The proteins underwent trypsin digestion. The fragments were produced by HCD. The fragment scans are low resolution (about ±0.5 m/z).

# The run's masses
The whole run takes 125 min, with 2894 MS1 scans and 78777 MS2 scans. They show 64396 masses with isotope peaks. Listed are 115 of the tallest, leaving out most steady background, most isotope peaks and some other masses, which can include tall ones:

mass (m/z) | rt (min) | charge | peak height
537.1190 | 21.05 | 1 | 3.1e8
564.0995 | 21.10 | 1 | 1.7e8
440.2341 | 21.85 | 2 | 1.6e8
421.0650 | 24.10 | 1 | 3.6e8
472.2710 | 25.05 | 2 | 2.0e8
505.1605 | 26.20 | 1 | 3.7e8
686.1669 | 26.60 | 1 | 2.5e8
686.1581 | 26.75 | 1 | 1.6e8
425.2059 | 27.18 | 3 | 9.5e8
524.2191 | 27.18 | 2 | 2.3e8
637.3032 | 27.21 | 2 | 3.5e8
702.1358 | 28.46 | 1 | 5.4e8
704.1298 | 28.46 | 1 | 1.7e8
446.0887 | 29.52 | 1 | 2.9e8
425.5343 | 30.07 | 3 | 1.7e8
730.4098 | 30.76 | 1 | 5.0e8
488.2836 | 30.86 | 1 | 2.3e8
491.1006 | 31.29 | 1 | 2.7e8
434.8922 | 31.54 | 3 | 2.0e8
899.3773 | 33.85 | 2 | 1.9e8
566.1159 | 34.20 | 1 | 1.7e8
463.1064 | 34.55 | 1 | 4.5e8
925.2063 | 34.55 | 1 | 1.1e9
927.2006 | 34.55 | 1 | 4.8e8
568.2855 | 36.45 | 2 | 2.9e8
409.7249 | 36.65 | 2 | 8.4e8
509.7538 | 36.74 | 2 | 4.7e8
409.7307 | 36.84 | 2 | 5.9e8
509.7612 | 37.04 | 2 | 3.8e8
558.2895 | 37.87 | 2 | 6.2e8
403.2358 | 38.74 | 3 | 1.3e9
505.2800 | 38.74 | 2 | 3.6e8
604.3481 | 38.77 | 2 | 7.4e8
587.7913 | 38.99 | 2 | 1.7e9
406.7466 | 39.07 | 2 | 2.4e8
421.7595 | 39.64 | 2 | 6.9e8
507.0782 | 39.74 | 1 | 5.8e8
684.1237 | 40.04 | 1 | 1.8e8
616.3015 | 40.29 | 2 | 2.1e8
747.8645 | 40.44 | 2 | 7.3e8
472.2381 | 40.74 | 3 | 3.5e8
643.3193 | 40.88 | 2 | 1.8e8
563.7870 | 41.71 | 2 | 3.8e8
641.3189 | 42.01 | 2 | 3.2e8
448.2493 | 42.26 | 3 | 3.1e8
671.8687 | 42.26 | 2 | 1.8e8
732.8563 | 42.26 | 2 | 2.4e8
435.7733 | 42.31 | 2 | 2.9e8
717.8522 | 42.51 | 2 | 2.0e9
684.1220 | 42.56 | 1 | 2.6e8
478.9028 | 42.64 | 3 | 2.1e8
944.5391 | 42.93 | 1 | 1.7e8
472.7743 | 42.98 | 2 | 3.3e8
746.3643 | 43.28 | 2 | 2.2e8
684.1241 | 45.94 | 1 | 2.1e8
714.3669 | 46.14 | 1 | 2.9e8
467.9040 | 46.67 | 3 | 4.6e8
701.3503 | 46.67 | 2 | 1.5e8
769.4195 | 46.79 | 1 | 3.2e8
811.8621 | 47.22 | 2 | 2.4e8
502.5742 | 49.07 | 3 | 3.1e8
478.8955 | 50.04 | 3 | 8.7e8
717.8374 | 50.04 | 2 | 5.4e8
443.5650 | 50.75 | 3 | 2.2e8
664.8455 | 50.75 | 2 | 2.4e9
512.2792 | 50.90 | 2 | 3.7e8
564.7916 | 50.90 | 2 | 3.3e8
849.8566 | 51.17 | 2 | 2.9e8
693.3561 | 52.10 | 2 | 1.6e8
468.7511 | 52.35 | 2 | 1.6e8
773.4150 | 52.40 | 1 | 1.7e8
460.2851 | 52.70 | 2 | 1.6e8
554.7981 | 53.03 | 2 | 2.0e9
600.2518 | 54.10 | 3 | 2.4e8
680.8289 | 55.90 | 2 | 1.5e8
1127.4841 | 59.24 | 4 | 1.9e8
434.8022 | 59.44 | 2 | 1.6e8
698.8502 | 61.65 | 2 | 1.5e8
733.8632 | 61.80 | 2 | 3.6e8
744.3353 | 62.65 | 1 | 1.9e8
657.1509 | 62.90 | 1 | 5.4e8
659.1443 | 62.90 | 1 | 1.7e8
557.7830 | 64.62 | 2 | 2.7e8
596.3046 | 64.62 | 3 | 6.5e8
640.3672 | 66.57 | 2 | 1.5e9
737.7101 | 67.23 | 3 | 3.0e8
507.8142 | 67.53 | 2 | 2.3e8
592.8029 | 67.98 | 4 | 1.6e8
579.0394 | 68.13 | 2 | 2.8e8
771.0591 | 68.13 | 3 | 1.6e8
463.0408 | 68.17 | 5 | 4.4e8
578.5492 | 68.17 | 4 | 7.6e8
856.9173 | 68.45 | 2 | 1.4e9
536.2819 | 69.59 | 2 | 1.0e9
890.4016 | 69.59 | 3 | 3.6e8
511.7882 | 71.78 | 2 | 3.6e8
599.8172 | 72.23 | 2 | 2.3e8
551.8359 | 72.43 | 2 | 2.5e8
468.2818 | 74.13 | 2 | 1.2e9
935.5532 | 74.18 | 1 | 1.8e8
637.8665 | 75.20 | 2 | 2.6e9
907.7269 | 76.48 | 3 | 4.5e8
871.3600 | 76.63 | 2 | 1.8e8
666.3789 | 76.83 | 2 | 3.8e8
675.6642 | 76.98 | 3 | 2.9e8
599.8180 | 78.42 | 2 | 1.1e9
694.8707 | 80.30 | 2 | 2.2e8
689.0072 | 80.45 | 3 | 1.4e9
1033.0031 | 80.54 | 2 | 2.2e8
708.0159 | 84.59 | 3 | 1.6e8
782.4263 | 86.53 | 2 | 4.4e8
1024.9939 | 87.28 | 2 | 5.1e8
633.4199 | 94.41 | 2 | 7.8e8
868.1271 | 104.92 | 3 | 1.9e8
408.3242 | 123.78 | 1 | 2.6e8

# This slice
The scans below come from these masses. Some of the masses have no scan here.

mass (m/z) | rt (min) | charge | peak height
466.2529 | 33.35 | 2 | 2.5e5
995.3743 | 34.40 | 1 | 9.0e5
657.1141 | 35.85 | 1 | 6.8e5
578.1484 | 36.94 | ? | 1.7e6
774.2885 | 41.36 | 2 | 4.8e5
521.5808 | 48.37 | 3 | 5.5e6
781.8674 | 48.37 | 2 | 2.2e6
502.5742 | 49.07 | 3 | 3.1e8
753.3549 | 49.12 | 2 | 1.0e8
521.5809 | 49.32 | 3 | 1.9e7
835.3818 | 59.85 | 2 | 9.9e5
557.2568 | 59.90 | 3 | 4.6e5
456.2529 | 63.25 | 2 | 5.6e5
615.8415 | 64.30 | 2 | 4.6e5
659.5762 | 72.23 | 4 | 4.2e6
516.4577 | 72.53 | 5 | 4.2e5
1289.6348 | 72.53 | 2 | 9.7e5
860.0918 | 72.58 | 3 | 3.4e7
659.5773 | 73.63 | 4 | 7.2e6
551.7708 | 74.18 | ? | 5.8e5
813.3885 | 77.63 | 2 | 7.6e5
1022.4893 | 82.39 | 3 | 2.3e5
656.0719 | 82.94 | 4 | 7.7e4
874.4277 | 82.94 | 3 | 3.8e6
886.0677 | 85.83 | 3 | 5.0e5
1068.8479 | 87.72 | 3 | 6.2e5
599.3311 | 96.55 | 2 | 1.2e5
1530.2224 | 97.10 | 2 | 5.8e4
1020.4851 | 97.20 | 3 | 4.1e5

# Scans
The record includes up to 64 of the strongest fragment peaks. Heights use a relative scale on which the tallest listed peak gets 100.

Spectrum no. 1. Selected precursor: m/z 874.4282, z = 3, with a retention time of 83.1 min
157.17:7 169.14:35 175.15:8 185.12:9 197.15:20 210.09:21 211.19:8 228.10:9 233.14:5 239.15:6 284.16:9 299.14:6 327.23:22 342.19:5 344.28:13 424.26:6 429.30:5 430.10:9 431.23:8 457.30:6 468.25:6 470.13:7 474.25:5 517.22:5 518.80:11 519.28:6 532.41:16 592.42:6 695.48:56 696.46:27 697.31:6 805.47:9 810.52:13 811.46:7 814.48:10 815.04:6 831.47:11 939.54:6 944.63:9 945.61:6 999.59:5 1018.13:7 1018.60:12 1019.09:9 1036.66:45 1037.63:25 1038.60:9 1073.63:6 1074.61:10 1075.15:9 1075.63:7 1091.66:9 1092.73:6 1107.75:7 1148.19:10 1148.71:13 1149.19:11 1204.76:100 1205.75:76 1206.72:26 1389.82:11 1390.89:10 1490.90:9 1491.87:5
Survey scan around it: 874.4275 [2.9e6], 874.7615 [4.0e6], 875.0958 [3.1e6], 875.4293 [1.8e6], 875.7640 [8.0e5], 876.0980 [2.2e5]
Sequences that fit:
* (carb)-SPVFLYEDHTGKPAPEDYPLFR (85%)
Peak labels: 157.17 is y1-H2O | 175.15 is y1 | 210.09 is b2-H2O | 228.10 is b2 | 327.23 is b3 | 474.25 is b4 | 518.80 is y8++ | 532.41 is y4 | 695.48 is y5 | 696.46 is y5 M+1 | 805.47 is y14-H2O++ | 810.52 is y6 | 811.46 is y6 M+1 | 814.48 is y14++ | 831.47 is y21+++ | 939.54 is y7 | 1018.13 is y17++ | 1036.66 is y8 | 1037.63 is y8 M+1 | 1074.61 is y18++ | 1107.75 is y9 | 1148.19 is y19++ | 1204.76 is y10 | 1205.75 is y10 M+1 | 1389.82 is y12 | 1390.89 is y12 M+1 | 1490.90 is y13 | 1491.87 is y13 M+1

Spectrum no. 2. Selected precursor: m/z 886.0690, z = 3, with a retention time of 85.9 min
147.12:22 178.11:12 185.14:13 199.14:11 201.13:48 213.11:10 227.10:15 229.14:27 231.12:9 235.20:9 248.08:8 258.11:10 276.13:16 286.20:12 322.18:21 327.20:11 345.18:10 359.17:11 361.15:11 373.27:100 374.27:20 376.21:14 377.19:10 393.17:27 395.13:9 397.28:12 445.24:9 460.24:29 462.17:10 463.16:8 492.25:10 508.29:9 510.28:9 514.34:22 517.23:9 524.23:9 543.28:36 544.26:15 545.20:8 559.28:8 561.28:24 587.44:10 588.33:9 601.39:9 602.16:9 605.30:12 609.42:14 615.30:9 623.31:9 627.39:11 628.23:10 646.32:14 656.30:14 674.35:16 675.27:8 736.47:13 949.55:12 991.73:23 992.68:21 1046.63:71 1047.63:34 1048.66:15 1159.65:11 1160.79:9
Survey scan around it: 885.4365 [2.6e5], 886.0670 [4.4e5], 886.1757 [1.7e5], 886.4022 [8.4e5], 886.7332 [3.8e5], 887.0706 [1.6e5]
Sequences that fit:
* DIFSC(cam)LVSGC(cam)QTELPSC(cam)DTIPEK (99%)
Peak labels: 147.12 is y1 | 201.13 is a2 | 229.14 is b2 | 276.13 is y2 | 373.27 is y3 | 374.27 is y3 M+1 | 376.21 is b3 | 445.24 is b4-H2O | 587.44 is y5 | 605.30 is b5-H2O | 623.31 is b5 | 736.47 is b6 | 949.55 is y8 | 1046.63 is y9 | 1047.63 is y9 M+1 | 1159.65 is y10 | 1160.79 is y10 M+1

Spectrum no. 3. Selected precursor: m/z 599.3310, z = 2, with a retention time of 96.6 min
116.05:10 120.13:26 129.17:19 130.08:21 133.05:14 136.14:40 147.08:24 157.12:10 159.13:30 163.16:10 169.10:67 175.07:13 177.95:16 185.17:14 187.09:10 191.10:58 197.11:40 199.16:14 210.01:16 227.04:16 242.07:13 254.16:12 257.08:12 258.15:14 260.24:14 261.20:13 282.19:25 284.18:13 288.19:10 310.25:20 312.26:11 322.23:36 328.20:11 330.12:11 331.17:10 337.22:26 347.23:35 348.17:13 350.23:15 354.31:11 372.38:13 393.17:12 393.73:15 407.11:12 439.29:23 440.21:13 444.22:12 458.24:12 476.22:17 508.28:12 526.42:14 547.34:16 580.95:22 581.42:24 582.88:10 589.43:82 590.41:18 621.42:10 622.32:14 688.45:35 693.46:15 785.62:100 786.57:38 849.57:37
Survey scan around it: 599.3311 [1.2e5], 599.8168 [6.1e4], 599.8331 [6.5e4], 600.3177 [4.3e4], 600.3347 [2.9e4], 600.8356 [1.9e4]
Sequences that fit:
* (pyro)-QGLMPVLESLK (99%)
Peak labels: 129.17 is y1-H2O | 130.08 is y1-NH3 | 147.08 is y1 | 169.10 is b2 | 254.16 is a3 | 260.24 is y2 | 282.19 is b3 | 347.23 is y3 | 476.22 is y4 | 589.43 is y5 | 688.45 is y6 | 785.62 is y7 | 786.57 is y7 M+1

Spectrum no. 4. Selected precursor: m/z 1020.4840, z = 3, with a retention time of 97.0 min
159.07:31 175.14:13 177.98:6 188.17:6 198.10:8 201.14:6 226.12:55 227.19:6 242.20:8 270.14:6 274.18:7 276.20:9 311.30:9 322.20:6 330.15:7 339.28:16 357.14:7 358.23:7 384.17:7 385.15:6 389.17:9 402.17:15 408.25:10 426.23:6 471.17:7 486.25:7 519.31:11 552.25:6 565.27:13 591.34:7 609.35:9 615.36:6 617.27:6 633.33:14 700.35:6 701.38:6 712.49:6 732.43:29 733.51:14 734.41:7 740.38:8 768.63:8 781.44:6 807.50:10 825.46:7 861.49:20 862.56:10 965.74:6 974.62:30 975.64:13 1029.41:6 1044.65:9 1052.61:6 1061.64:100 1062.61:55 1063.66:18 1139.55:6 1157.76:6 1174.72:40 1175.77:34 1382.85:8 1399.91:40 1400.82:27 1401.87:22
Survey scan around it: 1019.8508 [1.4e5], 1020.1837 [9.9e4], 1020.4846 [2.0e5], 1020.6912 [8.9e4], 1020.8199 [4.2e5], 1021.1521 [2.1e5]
Sequences that fit:
* NTWYLFQVTDGDGYPQISLEVNSQER (99%)
Peak labels: 159.07 is imm W | 175.14 is y1 | 188.17 is a2 | 198.10 is b2-H2O | 384.17 is b3-H2O | 402.17 is b3 | 519.31 is y4 | 565.27 is b4 | 615.36 is y5-H2O | 633.33 is y5 | 700.35 is y12++ | 732.43 is y6 | 733.51 is y6 M+1 | 740.38 is b13-H2O++ | 807.50 is b6-H2O | 825.46 is b6 | 861.49 is y7 | 862.56 is y7 M+1 | 974.62 is y8 | 975.64 is y8 M+1 | 1044.65 is y9-NH3 | 1052.61 is b8 | 1061.64 is y9 | 1062.61 is y9 M+1 | 1174.72 is y10 | 1175.77 is y10 M+1 | 1382.85 is y12-NH3 | 1399.91 is y12 | 1400.82 is y12 M+1

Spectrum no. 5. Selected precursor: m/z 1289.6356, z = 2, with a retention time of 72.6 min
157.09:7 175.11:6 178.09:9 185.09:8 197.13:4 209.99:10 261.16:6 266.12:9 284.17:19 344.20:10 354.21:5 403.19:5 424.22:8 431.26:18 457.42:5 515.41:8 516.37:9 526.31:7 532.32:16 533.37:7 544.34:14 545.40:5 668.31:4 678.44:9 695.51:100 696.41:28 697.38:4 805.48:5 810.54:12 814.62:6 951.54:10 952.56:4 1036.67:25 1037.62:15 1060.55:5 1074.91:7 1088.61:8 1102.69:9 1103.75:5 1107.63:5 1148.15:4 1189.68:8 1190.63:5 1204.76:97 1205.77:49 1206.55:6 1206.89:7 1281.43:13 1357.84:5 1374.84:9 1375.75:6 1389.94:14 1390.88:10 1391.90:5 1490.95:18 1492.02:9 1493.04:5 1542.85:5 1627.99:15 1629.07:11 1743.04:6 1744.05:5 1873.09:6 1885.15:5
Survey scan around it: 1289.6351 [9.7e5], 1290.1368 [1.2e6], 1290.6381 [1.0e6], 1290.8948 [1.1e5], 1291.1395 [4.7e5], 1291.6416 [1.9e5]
Against scan 1, the neutral mass is about 43.01 Da lighter. Shared peaks include scan 1's y8, y9, y10, y12, y13, y14++, y18++ and y19++. Moved by the same mass: scan 1's b2 to 185.09, b3 to 284.17, b4 to 431.26.
Sequences that fit:
* SPVFLYEDHTGKPAPEDYPLFR (99%)
Peak labels: 175.11 is y1 | 185.09 is b2 | 266.12 is b3-H2O | 284.17 is b3 | 403.19 is a4 | 431.26 is b4 | 515.41 is y4-NH3 | 516.37 is a5 | 526.31 is b5-H2O | 532.32 is y4 | 533.37 is y4 M+1 | 544.34 is b5 | 545.40 is b5 M+1 | 678.44 is y5-NH3 | 695.51 is y5 | 696.41 is y5 M+1 | 805.48 is y14-H2O++ | 810.54 is y6 | 814.62 is y14++ | 951.54 is b8 | 952.56 is b8 M+1 | 1036.67 is y8 | 1037.62 is y8 M+1 | 1060.55 is a9 | 1074.91 is y18++ | 1088.61 is b9 | 1107.63 is y9 | 1148.15 is y19++ | 1189.68 is b10 | 1190.63 is b10 M+1 | 1204.76 is y10 | 1205.77 is y10 M+1 | 1357.84 is b12-NH3 | 1374.84 is b12 | 1375.75 is b12 M+1 | 1389.94 is y12 | 1390.88 is y12 M+1 | 1490.95 is y13 | 1492.02 is y13 M+1 | 1542.85 is b14 | 1627.99 is y14 | 1629.07 is y14 M+1 | 1743.04 is y15 | 1744.05 is y15 M+1

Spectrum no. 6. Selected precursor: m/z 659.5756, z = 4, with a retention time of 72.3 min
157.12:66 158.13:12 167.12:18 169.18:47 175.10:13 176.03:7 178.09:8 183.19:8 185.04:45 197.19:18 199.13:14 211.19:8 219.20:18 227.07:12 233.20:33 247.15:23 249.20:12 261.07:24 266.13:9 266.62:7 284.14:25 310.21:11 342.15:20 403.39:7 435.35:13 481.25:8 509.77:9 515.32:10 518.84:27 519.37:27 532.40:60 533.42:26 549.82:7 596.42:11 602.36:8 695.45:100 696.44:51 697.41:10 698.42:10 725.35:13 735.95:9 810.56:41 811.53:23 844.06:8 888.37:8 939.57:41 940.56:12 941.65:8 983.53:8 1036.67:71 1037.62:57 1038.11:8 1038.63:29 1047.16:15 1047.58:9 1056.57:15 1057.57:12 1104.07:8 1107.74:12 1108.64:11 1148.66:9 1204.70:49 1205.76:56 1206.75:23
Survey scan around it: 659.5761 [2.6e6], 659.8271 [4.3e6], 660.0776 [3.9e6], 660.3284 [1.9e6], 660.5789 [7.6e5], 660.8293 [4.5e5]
Sequences that fit:
* SPVFLYEDH(cam)TGKPAPEDYPLFR (45%)
* SPVFLYE(cam)DHTGKPAPEDYPLFR (15%)
* SPVFLYED(cam)HTGKPAPEDYPLFR (10%)
* SPVFLYEDHTGK(cam)PAPEDYPLFR (5%)
Peak labels (best match): 157.12 is a2 or y1-H2O | 167.12 is b2-H2O | 175.10 is y1 | 185.04 is b2 | 266.62 is y4++ | 284.14 is b3 | 403.39 is a4 | 435.35 is y3 | 518.84 is y8++ | 532.40 is y4 | 533.42 is y4 M+1 | 695.45 is y5 | 696.44 is y5 M+1 | 698.42 is y17+++ | 735.95 is y18+++ | 810.56 is y6 | 811.53 is y6 M+1 | 939.57 is y7 | 940.56 is y7 M+1 | 1036.67 is y8 | 1037.62 is y8 M+1 | 1107.74 is y9 | 1148.66 is b20-H2O++ | 1204.70 is y10

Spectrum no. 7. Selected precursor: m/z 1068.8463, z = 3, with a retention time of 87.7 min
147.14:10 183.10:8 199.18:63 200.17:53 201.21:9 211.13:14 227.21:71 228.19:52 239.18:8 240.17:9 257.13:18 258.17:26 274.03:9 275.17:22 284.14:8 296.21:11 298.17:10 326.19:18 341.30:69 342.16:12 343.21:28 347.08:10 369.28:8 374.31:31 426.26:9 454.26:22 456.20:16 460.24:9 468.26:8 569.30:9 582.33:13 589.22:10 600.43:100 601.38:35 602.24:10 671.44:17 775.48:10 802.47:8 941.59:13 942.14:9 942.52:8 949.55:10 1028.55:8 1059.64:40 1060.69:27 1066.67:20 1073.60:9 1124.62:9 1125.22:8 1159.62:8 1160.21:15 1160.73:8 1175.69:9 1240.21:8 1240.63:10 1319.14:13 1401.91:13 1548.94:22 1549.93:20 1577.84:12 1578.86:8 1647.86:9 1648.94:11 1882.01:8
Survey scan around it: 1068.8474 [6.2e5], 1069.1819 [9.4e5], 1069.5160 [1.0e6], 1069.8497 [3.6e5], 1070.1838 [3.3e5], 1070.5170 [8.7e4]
Sequences that fit:
* LLNLDGTC(cam)ADSYSFVFARDPSGFAPEVQK (99%)
Peak labels: 147.14 is y1 | 199.18 is a2 | 227.21 is b2 | 258.17 is y2-NH3 | 275.17 is y2 | 341.30 is b3 | 374.31 is y3 | 454.26 is b4 | 569.30 is b5 | 582.33 is y5-H2O | 600.43 is y5 | 601.38 is y5 M+1 | 671.44 is y6 | 941.59 is y17++ or b9-NH3 | 1059.64 is y10 | 1060.69 is y10 M+1 | 1066.67 is y19++ | 1073.60 is b10 or b19++ | 1159.62 is y21++ | 1401.91 is y13 | 1548.94 is y14 | 1549.93 is y14 M+1 | 1647.86 is y15 | 1882.01 is y17

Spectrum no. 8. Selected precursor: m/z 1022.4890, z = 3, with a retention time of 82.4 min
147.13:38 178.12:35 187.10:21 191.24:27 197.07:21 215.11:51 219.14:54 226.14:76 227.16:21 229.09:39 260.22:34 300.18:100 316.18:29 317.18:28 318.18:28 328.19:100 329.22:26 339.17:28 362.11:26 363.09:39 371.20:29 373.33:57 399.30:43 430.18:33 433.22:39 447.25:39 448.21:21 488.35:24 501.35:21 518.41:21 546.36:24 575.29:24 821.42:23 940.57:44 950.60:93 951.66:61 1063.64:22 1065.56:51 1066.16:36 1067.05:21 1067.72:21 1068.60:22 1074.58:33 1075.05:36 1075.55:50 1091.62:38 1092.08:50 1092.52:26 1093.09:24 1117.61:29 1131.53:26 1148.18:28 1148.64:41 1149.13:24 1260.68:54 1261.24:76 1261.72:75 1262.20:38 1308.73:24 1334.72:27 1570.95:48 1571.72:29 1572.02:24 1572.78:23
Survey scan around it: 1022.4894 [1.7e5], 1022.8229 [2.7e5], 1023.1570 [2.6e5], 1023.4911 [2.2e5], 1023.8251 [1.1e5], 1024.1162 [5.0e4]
Sequences that fit:
* VDIAFPQLGLC(cam)RDQC(cam)QVDSQC(cam)SDLLK (99%)
Peak labels: 147.13 is y1 | 187.10 is a2 | 197.07 is b2-H2O | 215.11 is b2 | 260.22 is y2 | 300.18 is a3 | 328.19 is b3 | 371.20 is a4 | 373.33 is y3 | 399.30 is b4 | 488.35 is y4 | 518.41 is a5 | 546.36 is b5 | 575.29 is y5 | 950.60 is y8 | 1065.56 is y9 | 1091.62 is y18++ | 1148.18 is y19++ | 1260.68 is y21++

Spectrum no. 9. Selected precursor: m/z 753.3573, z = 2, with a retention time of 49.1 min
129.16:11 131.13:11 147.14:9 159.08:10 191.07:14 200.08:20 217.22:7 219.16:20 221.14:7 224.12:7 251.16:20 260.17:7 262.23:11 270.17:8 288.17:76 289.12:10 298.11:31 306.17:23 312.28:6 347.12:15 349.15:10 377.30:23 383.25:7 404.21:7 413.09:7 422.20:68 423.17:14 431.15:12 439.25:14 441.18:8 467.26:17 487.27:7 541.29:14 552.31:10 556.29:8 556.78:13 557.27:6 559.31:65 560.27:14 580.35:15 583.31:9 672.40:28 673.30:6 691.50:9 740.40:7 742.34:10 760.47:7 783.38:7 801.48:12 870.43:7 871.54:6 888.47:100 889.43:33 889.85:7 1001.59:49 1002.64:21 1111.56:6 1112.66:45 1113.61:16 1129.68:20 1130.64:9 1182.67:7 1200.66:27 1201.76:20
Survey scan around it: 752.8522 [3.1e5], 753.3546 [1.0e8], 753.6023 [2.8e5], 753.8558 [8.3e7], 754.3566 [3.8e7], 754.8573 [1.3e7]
Sequences that fit:
* GTFAQLSELHC(cam)DK (99%)
Peak labels: 129.16 is y1-H2O | 131.13 is a2 | 147.14 is y1 | 159.08 is b2 | 262.23 is y2 | 288.17 is b3-H2O | 306.17 is b3 | 377.30 is b4 | 404.21 is y3-H2O | 422.20 is y3 | 423.17 is y3 M+1 | 487.27 is b5-H2O | 541.29 is y4-H2O | 559.31 is y4 | 560.27 is y4 M+1 | 672.40 is y5 | 673.30 is y5 M+1 | 783.38 is y6-H2O | 801.48 is y6 | 870.43 is y7-H2O | 888.47 is y7 | 889.43 is y7 M+1 | 1001.59 is y8 | 1002.64 is y8 M+1 | 1111.56 is y9-H2O | 1129.68 is y9 | 1130.64 is y9 M+1 | 1182.67 is y10-H2O | 1200.66 is y10 | 1201.76 is y10 M+1

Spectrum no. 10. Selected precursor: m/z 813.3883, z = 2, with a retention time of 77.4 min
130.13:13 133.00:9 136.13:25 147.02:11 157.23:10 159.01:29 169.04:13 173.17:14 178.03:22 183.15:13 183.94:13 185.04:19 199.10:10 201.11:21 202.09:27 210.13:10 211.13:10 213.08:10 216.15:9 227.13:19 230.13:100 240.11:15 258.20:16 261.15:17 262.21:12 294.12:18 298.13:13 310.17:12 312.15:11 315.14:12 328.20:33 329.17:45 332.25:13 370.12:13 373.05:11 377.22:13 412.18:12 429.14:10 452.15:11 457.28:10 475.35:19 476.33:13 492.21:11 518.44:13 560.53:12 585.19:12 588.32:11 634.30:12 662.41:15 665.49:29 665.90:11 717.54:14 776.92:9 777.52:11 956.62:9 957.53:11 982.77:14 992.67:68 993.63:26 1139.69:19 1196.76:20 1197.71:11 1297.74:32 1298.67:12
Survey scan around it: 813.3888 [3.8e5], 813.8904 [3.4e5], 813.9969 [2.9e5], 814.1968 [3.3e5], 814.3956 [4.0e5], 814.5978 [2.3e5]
Sequences that fit:
* NDVTGFPTEFLEEK (99%)
Peak labels: 130.13 is y1-NH3 | 147.02 is y1 | 202.09 is a2 | 213.08 is b2-NH3 | 230.13 is b2 | 258.20 is y2-H2O | 312.15 is b3-NH3 | 329.17 is b3 | 412.18 is b4-H2O | 518.44 is y4 | 634.30 is b6 | 665.49 is y5 | 777.52 is y6-NH3 | 992.67 is y8 | 993.63 is y8 M+1 | 1139.69 is y9 | 1196.76 is y10 | 1197.71 is y10 M+1 | 1297.74 is y11 | 1298.67 is y11 M+1

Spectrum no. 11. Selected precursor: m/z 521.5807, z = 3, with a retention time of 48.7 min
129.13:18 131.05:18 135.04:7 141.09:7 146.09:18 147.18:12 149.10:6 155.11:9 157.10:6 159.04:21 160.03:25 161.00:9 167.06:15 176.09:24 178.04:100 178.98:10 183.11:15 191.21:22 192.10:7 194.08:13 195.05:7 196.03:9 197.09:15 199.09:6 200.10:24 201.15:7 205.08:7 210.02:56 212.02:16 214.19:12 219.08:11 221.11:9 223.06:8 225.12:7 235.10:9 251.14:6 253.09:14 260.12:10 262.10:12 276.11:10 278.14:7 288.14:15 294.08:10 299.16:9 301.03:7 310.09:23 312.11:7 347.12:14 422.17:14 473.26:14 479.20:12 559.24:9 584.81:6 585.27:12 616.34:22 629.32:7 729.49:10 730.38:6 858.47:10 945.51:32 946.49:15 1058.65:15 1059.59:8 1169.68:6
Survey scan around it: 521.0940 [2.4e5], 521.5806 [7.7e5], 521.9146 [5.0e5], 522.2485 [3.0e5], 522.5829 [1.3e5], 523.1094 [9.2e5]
Against scan 9, the neutral mass is about 57.02 Da heavier. Shared peaks include that scan's b2, y2 and y3. Moved by the same mass: that scan's y4 to 616.34, y5 to 729.49, y6 to 858.47, y7 to 945.51, y8 to 1058.65.
Sequences that fit:
* GTFAQLSELH(cam)C(cam)DK (70%)
Peak labels: 129.13 is y1-H2O | 141.09 is b2-H2O | 159.04 is b2 | 262.10 is y2 | 278.14 is a3 | 288.14 is b3-H2O | 310.09 is b6++ or y7-H2O+++ | 422.17 is y3 | 473.26 is y7++ | 584.81 is y9-H2O++ | 616.34 is y4 | 629.32 is y10++ | 729.49 is y5 | 858.47 is y6 | 945.51 is y7 | 946.49 is y7 M+1 | 1058.65 is y8 | 1059.59 is y8 M+1 | 1169.68 is y9-NH3

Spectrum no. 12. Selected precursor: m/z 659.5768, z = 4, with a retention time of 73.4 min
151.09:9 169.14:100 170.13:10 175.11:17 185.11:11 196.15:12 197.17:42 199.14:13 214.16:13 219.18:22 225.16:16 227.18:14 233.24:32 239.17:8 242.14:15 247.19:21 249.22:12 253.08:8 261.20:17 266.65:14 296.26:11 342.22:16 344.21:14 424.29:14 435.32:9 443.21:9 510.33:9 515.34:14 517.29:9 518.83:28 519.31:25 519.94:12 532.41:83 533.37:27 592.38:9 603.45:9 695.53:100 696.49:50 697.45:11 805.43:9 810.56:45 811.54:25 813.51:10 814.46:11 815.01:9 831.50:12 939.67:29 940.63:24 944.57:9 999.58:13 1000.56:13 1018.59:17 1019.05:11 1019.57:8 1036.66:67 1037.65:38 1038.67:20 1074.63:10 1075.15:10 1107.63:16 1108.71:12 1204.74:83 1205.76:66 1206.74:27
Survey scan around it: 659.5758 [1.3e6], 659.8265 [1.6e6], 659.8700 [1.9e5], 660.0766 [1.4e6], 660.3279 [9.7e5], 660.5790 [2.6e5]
Against scan 5, this peptide measures about 57.02 Da heavier. Recurring here: scan 5's y4, y5, y6, y8, y9, y10, y14++ and y18++. Moved by the same mass: that scan's b2 to 242.14.
Sequences that fit:
* (cam)-SPVFLYEDHTGKPAPEDYPLFR (55%)
* SPVFLYEDH(cam)TGKPAPEDYPLFR (5%)
Peak labels (best match): 175.11 is y1 | 214.16 is a2 | 242.14 is b2 | 435.32 is y3 | 532.41 is y4 | 533.37 is y4 M+1 | 695.53 is y5 | 696.49 is y5 M+1 | 810.56 is y6 | 811.54 is y6 M+1 | 814.46 is y14++ | 831.50 is y21+++ | 939.67 is y7 | 1036.66 is y8 | 1037.65 is y8 M+1 | 1074.63 is y18++ | 1107.63 is y9 | 1108.71 is y9 M+1 | 1204.74 is y10 | 1205.76 is y10 M+1

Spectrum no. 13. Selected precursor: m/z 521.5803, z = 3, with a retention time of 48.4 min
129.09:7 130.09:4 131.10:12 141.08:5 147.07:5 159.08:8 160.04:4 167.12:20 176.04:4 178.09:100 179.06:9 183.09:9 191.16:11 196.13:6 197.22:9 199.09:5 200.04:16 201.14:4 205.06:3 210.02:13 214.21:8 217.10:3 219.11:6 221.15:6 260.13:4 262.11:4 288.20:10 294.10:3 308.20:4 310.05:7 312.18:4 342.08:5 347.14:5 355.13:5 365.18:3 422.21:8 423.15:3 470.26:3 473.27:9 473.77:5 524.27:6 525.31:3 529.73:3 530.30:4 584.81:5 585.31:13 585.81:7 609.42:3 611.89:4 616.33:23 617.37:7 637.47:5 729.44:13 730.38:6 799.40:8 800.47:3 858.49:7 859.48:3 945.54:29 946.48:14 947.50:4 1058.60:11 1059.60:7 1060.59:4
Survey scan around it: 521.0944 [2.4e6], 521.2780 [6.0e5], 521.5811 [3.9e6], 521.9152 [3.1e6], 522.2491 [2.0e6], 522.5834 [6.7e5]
Compared with scan 9, the neutral mass is about 57.02 Da heavier. Recurring here: scan 9's b2 and y3. Moved by the same mass: scan 9's y4 to 616.33, y5 to 729.44, y6 to 858.49, y7 to 945.54, y8 to 1058.60.
Sequences that fit:
* GTFAQLSELH(cam)C(cam)DK (90%)
Peak labels: 131.10 is a2 | 159.08 is b2 | 288.20 is b3-H2O | 422.21 is y3 | 473.27 is y7++ | 616.33 is y4 | 617.37 is y4 M+1 | 729.44 is y5 | 730.38 is y5 M+1 | 858.49 is y6 | 859.48 is y6 M+1 | 945.54 is y7 | 946.48 is y7 M+1 | 1058.60 is y8 | 1059.60 is y8 M+1

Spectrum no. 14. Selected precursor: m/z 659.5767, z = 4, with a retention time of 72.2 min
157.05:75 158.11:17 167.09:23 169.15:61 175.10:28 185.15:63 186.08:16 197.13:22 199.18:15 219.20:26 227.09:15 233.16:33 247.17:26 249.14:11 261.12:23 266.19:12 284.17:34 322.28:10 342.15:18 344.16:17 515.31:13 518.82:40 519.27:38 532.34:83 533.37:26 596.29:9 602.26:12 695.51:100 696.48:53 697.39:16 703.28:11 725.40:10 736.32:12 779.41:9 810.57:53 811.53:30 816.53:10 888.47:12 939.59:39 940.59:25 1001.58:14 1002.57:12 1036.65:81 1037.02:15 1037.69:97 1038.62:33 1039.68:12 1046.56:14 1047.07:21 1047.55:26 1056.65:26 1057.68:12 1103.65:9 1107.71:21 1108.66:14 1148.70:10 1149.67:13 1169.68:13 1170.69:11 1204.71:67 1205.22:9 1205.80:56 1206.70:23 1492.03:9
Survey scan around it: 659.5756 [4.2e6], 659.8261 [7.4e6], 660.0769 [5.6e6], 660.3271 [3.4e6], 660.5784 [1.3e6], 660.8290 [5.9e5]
Sequences that fit:
* SPVFLYEDH(cam)TGKPAPEDYPLFR (40%)
* SPVFLYE(cam)DHTGKPAPEDYPLFR (15%)
* SPVFLYED(cam)HTGKPAPEDYPLFR (10%)
* SPVFLYEDHTGK(cam)PAPEDYPLFR (5%)
Peak labels (best match): 157.05 is a2 | 167.09 is b2-H2O | 175.10 is y1 | 185.15 is b2 | 266.19 is b3-H2O | 284.17 is b3 | 322.28 is y2 | 515.31 is y4-NH3 | 518.82 is y8++ | 532.34 is y4 | 533.37 is y4 M+1 | 695.51 is y5 | 696.48 is y5 M+1 | 810.57 is y6 | 811.53 is y6 M+1 | 939.59 is y7 | 940.59 is y7 M+1 | 1036.65 is y8 | 1037.69 is y17-H2O++ | 1046.56 is y17++ | 1107.71 is y9 | 1108.66 is y9 M+1 | 1148.70 is b20-H2O++ | 1204.71 is y10

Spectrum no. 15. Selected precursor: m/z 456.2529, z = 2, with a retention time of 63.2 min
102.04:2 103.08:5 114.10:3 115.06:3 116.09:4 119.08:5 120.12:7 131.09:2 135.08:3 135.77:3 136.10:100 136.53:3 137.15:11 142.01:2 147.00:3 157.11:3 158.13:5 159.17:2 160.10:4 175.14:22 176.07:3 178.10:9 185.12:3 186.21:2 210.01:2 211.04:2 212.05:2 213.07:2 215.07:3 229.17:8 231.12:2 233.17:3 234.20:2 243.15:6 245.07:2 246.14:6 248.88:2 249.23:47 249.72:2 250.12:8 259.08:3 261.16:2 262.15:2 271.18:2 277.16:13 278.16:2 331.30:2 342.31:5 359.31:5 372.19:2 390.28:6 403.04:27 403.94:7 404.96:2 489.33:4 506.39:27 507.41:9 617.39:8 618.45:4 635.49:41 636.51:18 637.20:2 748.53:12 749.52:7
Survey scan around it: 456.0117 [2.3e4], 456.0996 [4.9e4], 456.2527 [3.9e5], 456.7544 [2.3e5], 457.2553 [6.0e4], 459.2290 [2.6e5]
Sequences that fit:
* YLEFLAR (99%)
Peak labels: 120.12 is imm F | 157.11 is y1-H2O | 158.13 is y1-NH3 | 175.14 is y1 | 229.17 is y2-NH3 | 246.14 is y2 | 249.23 is a2 | 277.16 is b2 | 342.31 is y3-NH3 | 359.31 is y3 | 489.33 is y4-NH3 | 506.39 is y4 | 507.41 is y4 M+1 | 617.39 is y5-H2O | 635.49 is y5 | 636.51 is y5 M+1 | 748.53 is y6 | 749.52 is y6 M+1

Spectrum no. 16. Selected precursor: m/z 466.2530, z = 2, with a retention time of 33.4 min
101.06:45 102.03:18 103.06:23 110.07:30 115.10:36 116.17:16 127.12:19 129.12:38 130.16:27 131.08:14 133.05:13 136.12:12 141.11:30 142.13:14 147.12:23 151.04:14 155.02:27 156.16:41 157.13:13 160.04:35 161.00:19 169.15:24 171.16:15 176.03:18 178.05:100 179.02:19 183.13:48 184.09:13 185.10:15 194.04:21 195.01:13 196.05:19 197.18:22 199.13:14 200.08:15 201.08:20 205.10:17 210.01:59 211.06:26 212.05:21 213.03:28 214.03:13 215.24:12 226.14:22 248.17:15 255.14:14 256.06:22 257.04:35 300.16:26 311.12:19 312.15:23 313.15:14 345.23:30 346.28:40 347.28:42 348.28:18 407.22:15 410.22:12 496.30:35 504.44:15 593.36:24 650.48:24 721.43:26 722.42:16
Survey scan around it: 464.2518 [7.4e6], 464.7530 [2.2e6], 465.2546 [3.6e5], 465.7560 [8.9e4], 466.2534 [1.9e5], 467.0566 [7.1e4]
Sequences that fit:
* LPAGPPVSGH (99%)
Peak labels: 110.07 is imm H | 156.16 is y1 | 183.13 is a2 | 213.03 is y2 | 300.16 is y3 | 496.30 is y5 | 593.36 is y6 | 650.48 is y7 | 721.43 is y8

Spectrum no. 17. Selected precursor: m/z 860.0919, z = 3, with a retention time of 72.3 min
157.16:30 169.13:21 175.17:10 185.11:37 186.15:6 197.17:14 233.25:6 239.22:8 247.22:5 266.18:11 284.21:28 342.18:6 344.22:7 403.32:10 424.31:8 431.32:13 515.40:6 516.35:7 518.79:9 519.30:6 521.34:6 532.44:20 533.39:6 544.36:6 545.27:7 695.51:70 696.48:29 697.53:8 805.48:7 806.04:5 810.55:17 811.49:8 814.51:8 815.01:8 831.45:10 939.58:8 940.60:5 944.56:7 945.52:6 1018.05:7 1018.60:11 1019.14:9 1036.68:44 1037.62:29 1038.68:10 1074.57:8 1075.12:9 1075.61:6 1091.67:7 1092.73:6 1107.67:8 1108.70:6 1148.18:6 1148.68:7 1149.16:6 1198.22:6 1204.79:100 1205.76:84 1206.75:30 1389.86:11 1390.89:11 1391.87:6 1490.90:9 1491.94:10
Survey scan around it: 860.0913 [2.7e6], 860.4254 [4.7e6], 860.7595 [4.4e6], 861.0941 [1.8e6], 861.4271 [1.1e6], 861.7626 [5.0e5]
The same neutral mass as scan 5, at another charge and at about the same time. Recurring here: that scan's y8, y9, y10, y12, y13, y14++, y18++ and y19++.
Sequences that fit:
* SPVFLYEDHTGKPAPEDYPLFR (99%)
Peak labels: 157.16 is a2 or y1-H2O | 175.17 is y1 | 185.11 is b2 | 266.18 is b3-H2O | 284.21 is b3 | 403.32 is a4 | 431.32 is b4 | 515.40 is y4-NH3 | 518.79 is y8++ | 532.44 is y4 | 533.39 is y4 M+1 | 544.36 is b5 | 695.51 is y5 | 696.48 is y5 M+1 | 805.48 is y14-H2O++ | 810.55 is y6 | 814.51 is y14++ | 831.45 is y21+++ | 939.58 is y7 | 940.60 is y7 M+1 | 1018.05 is y17++ | 1036.68 is y8 | 1037.62 is y8 M+1 | 1074.57 is y18++ | 1107.67 is y9 | 1108.70 is y9 M+1 | 1148.18 is y19++ | 1204.79 is y10 | 1205.76 is y10 M+1 | 1389.86 is y12 | 1390.89 is y12 M+1 | 1490.90 is y13 | 1491.94 is y13 M+1

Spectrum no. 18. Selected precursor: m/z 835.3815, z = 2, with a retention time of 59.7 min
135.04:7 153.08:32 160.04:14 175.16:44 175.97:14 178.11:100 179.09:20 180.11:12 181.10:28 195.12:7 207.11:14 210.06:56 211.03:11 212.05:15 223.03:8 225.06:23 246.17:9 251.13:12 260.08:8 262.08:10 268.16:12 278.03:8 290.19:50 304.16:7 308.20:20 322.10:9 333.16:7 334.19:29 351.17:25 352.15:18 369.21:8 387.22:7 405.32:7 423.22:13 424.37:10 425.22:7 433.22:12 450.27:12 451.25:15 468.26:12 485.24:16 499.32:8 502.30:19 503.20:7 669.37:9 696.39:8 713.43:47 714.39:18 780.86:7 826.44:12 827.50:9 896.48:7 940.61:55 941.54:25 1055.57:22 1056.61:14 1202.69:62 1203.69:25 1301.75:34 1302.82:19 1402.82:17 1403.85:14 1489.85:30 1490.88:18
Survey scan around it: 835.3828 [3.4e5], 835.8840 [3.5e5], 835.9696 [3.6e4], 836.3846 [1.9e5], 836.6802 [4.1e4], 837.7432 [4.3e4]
Sequences that fit:
* (carb)-HSTVFDNLPNPDDR (90%)
Peak labels: 153.08 is a1 | 175.16 is y1 | 181.10 is b1 | 268.16 is b2 | 290.19 is y2 | 351.17 is b3-H2O | 369.21 is b3 | 387.22 is y3-H2O | 405.32 is y3 | 450.27 is b4-H2O | 468.26 is b4 | 485.24 is y4-NH3 | 502.30 is y4 | 503.20 is y4 M+1 | 696.39 is y6-NH3 | 713.43 is y6 | 714.39 is y6 M+1 | 940.61 is y8 | 941.54 is y8 M+1 | 1055.57 is y9 | 1056.61 is y9 M+1 | 1202.69 is y10 | 1203.69 is y10 M+1 | 1301.75 is y11 | 1302.82 is y11 M+1 | 1402.82 is y12 | 1403.85 is y12 M+1 | 1489.85 is y13 | 1490.88 is y13 M+1

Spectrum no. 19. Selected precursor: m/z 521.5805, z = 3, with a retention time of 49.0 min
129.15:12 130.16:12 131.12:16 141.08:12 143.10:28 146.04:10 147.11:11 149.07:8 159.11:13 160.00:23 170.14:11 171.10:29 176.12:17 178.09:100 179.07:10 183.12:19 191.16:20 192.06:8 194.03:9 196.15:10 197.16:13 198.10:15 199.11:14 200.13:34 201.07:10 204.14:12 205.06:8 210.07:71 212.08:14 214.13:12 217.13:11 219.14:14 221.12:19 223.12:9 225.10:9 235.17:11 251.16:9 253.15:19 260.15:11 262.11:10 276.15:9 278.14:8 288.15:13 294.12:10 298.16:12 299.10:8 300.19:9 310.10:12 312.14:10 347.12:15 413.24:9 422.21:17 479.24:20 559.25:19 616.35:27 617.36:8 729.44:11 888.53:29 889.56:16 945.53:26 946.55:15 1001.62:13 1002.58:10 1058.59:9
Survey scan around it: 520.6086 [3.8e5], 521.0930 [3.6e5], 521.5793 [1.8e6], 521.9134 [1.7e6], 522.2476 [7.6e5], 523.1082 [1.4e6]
Same precursor as scan 13. Recurring here: that scan's b2, y3, y4, y5, y7 and y8.
Sequences that fit:
* GTFAQLSELH(cam)C(cam)DK (70%)
Peak labels: 129.15 is y1-H2O | 131.12 is a2 | 141.08 is b2-H2O | 147.11 is y1 | 159.11 is b2 | 262.11 is y2 | 278.14 is a3 | 288.15 is b3-H2O | 422.21 is y3 | 616.35 is y4 | 617.36 is y4 M+1 | 729.44 is y5 | 945.53 is y7 | 946.55 is y7 M+1 | 1058.59 is y8

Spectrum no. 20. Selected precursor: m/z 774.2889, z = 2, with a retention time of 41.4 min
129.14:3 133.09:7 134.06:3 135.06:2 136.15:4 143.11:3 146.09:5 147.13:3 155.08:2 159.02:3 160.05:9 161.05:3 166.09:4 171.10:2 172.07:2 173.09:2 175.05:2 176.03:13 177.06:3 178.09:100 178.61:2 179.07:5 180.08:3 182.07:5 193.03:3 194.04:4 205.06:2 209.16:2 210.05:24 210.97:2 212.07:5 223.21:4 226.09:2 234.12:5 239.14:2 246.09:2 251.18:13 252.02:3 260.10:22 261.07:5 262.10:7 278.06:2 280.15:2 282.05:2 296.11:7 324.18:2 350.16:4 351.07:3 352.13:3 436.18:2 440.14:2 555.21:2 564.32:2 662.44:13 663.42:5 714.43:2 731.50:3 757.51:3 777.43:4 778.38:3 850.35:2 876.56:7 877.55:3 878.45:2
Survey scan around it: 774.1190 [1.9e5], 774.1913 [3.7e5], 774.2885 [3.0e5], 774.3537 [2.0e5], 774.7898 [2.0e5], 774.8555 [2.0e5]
Sequences that fit:
* C(cam)YC(cam)DAAHC(cam)VATGY (35%)
Peak labels: 133.09 is a1 | 136.15 is imm Y | 182.07 is y1 | 239.14 is y2 | 296.11 is a2 | 324.18 is b2

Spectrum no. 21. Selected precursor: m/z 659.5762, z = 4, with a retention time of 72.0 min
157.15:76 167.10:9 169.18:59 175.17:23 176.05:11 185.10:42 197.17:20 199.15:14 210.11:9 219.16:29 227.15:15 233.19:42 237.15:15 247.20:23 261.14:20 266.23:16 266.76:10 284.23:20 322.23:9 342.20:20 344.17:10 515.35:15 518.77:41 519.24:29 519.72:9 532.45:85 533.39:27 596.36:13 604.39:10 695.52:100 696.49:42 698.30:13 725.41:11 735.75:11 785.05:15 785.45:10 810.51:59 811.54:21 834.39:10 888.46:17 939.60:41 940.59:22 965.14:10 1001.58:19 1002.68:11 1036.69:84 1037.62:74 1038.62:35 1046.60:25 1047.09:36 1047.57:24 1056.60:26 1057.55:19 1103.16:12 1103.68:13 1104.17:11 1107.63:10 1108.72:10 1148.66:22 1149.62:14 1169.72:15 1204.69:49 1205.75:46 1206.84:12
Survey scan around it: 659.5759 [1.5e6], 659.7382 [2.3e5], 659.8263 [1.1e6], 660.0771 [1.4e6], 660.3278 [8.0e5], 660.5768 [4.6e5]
Sequences that fit:
* SPVFLYEDH(cam)TGKPAPEDYPLFR (45%)
* SPVFLYE(cam)DHTGKPAPEDYPLFR (15%)
* SPVFLYED(cam)HTGKPAPEDYPLFR (10%)
* SPVFLYEDHTGK(cam)PAPEDYPLFR (5%)
Peak labels (best match): 157.15 is a2 | 167.10 is b2-H2O | 175.17 is y1 | 185.10 is b2 | 266.23 is b3-H2O | 266.76 is y4++ | 284.23 is b3 | 322.23 is y2 | 515.35 is y4-NH3 | 518.77 is y8++ | 532.45 is y4 | 533.39 is y4 M+1 | 695.52 is y5 | 696.49 is y5 M+1 | 698.30 is y17+++ | 785.05 is y19+++ | 810.51 is y6 | 811.54 is y6 M+1 | 939.60 is y7 | 940.59 is y7 M+1 | 965.14 is y16++ | 1036.69 is y8 | 1046.60 is y17++ | 1103.16 is y18++ | 1107.63 is y9 | 1148.66 is b20-H2O++ | 1204.69 is y10 | 1205.75 is y10 M+1

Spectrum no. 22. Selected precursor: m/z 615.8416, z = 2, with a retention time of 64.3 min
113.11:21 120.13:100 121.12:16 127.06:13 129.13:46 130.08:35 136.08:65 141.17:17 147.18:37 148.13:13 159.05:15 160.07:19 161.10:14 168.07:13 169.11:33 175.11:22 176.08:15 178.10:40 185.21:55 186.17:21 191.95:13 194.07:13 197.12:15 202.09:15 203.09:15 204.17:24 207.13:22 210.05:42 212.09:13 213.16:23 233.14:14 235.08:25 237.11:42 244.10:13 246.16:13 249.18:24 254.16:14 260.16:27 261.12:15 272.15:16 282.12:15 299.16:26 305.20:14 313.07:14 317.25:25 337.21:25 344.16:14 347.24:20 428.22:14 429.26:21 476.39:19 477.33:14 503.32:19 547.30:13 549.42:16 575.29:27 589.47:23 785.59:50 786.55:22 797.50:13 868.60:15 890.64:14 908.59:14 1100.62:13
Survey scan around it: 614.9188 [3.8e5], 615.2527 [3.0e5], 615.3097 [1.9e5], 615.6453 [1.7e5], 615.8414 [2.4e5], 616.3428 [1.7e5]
Against scan 3, this peptide measures about 33.02 Da heavier. Recurring here: scan 3's y1, y2, y3, y4, y5 and y7.
Sequences that fit:
* QGLM(ox)PVLESLK (99%)
Peak labels: 129.13 is y1-H2O | 147.18 is y1 | 168.07 is b2-H2O | 169.11 is b2-NH3 | 260.16 is y2 | 282.12 is b3-NH3 | 299.16 is b3 | 347.24 is y3 | 428.22 is b4-H2O | 429.26 is b4-NH3 | 476.39 is y4 | 589.47 is y5 | 785.59 is y7 | 786.55 is y7 M+1

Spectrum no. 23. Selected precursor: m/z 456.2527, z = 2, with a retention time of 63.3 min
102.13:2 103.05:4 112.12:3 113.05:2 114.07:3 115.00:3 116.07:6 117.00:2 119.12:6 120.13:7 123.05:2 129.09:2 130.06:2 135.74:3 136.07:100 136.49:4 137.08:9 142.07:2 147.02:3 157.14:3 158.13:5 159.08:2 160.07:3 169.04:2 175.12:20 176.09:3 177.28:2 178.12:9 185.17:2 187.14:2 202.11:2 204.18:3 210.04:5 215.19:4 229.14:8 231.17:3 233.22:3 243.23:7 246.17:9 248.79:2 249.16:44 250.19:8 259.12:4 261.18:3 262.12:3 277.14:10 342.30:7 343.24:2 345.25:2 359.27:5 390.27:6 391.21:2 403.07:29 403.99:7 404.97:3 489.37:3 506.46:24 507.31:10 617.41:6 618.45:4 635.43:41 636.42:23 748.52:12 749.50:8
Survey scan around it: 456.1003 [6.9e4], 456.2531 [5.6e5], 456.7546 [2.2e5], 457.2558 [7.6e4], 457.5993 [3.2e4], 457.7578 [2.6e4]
The same precursor as scan 15 and at about the same time. Recurring here: scan 15's b2, y1, y2, y3, y4, y5 and y6.
Sequences that fit:
* YLEFLAR (99%)
Peak labels: 120.13 is imm F | 157.14 is y1-H2O | 158.13 is y1-NH3 | 175.12 is y1 | 229.14 is y2-NH3 | 246.17 is y2 | 249.16 is a2 | 259.12 is b2-H2O | 277.14 is b2 | 342.30 is y3-NH3 | 359.27 is y3 | 489.37 is y4-NH3 | 506.46 is y4 | 507.31 is y4 M+1 | 617.41 is y5-H2O | 635.43 is y5 | 748.52 is y6

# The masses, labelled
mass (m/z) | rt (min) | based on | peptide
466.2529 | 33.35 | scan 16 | LPAGPPVSGH
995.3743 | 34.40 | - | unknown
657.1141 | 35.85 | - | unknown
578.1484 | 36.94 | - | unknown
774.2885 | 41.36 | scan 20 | C(cam)YC(cam)DAAHC(cam)VATGY (only a guess)
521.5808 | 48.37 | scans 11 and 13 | GTFAQLSELH(cam)C(cam)DK
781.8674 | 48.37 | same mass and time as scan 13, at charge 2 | GTFAQLSELH(cam)C(cam)DK
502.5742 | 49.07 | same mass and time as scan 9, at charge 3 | GTFAQLSELHC(cam)DK
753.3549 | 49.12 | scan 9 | GTFAQLSELHC(cam)DK
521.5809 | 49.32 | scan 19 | GTFAQLSELH(cam)C(cam)DK (uncertain)
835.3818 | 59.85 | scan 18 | (carb)-HSTVFDNLPNPDDR
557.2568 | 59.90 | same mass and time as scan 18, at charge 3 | (carb)-HSTVFDNLPNPDDR
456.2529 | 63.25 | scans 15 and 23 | YLEFLAR
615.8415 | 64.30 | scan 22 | QGLM(ox)PVLESLK
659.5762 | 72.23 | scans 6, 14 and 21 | SPVFLYEDH(cam)TGKPAPEDYPLFR (only a guess)
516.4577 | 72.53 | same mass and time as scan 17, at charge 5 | SPVFLYEDHTGKPAPEDYPLFR
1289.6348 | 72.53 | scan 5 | SPVFLYEDHTGKPAPEDYPLFR
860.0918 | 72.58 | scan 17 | SPVFLYEDHTGKPAPEDYPLFR
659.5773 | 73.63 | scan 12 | (cam)-SPVFLYEDHTGKPAPEDYPLFR (uncertain)
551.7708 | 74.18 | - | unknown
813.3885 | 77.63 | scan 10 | NDVTGFPTEFLEEK
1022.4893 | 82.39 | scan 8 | VDIAFPQLGLC(cam)RDQC(cam)QVDSQC(cam)SDLLK
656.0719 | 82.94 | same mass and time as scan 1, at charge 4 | (carb)-SPVFLYEDHTGKPAPEDYPLFR
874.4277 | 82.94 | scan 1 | (carb)-SPVFLYEDHTGKPAPEDYPLFR
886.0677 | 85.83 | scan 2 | DIFSC(cam)LVSGC(cam)QTELPSC(cam)DTIPEK
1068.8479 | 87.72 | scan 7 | LLNLDGTC(cam)ADSYSFVFARDPSGFAPEVQK
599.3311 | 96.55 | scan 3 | (pyro)-QGLMPVLESLK
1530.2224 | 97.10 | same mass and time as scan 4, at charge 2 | NTWYLFQVTDGDGYPQISLEVNSQER
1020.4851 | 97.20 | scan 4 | NTWYLFQVTDGDGYPQISLEVNSQER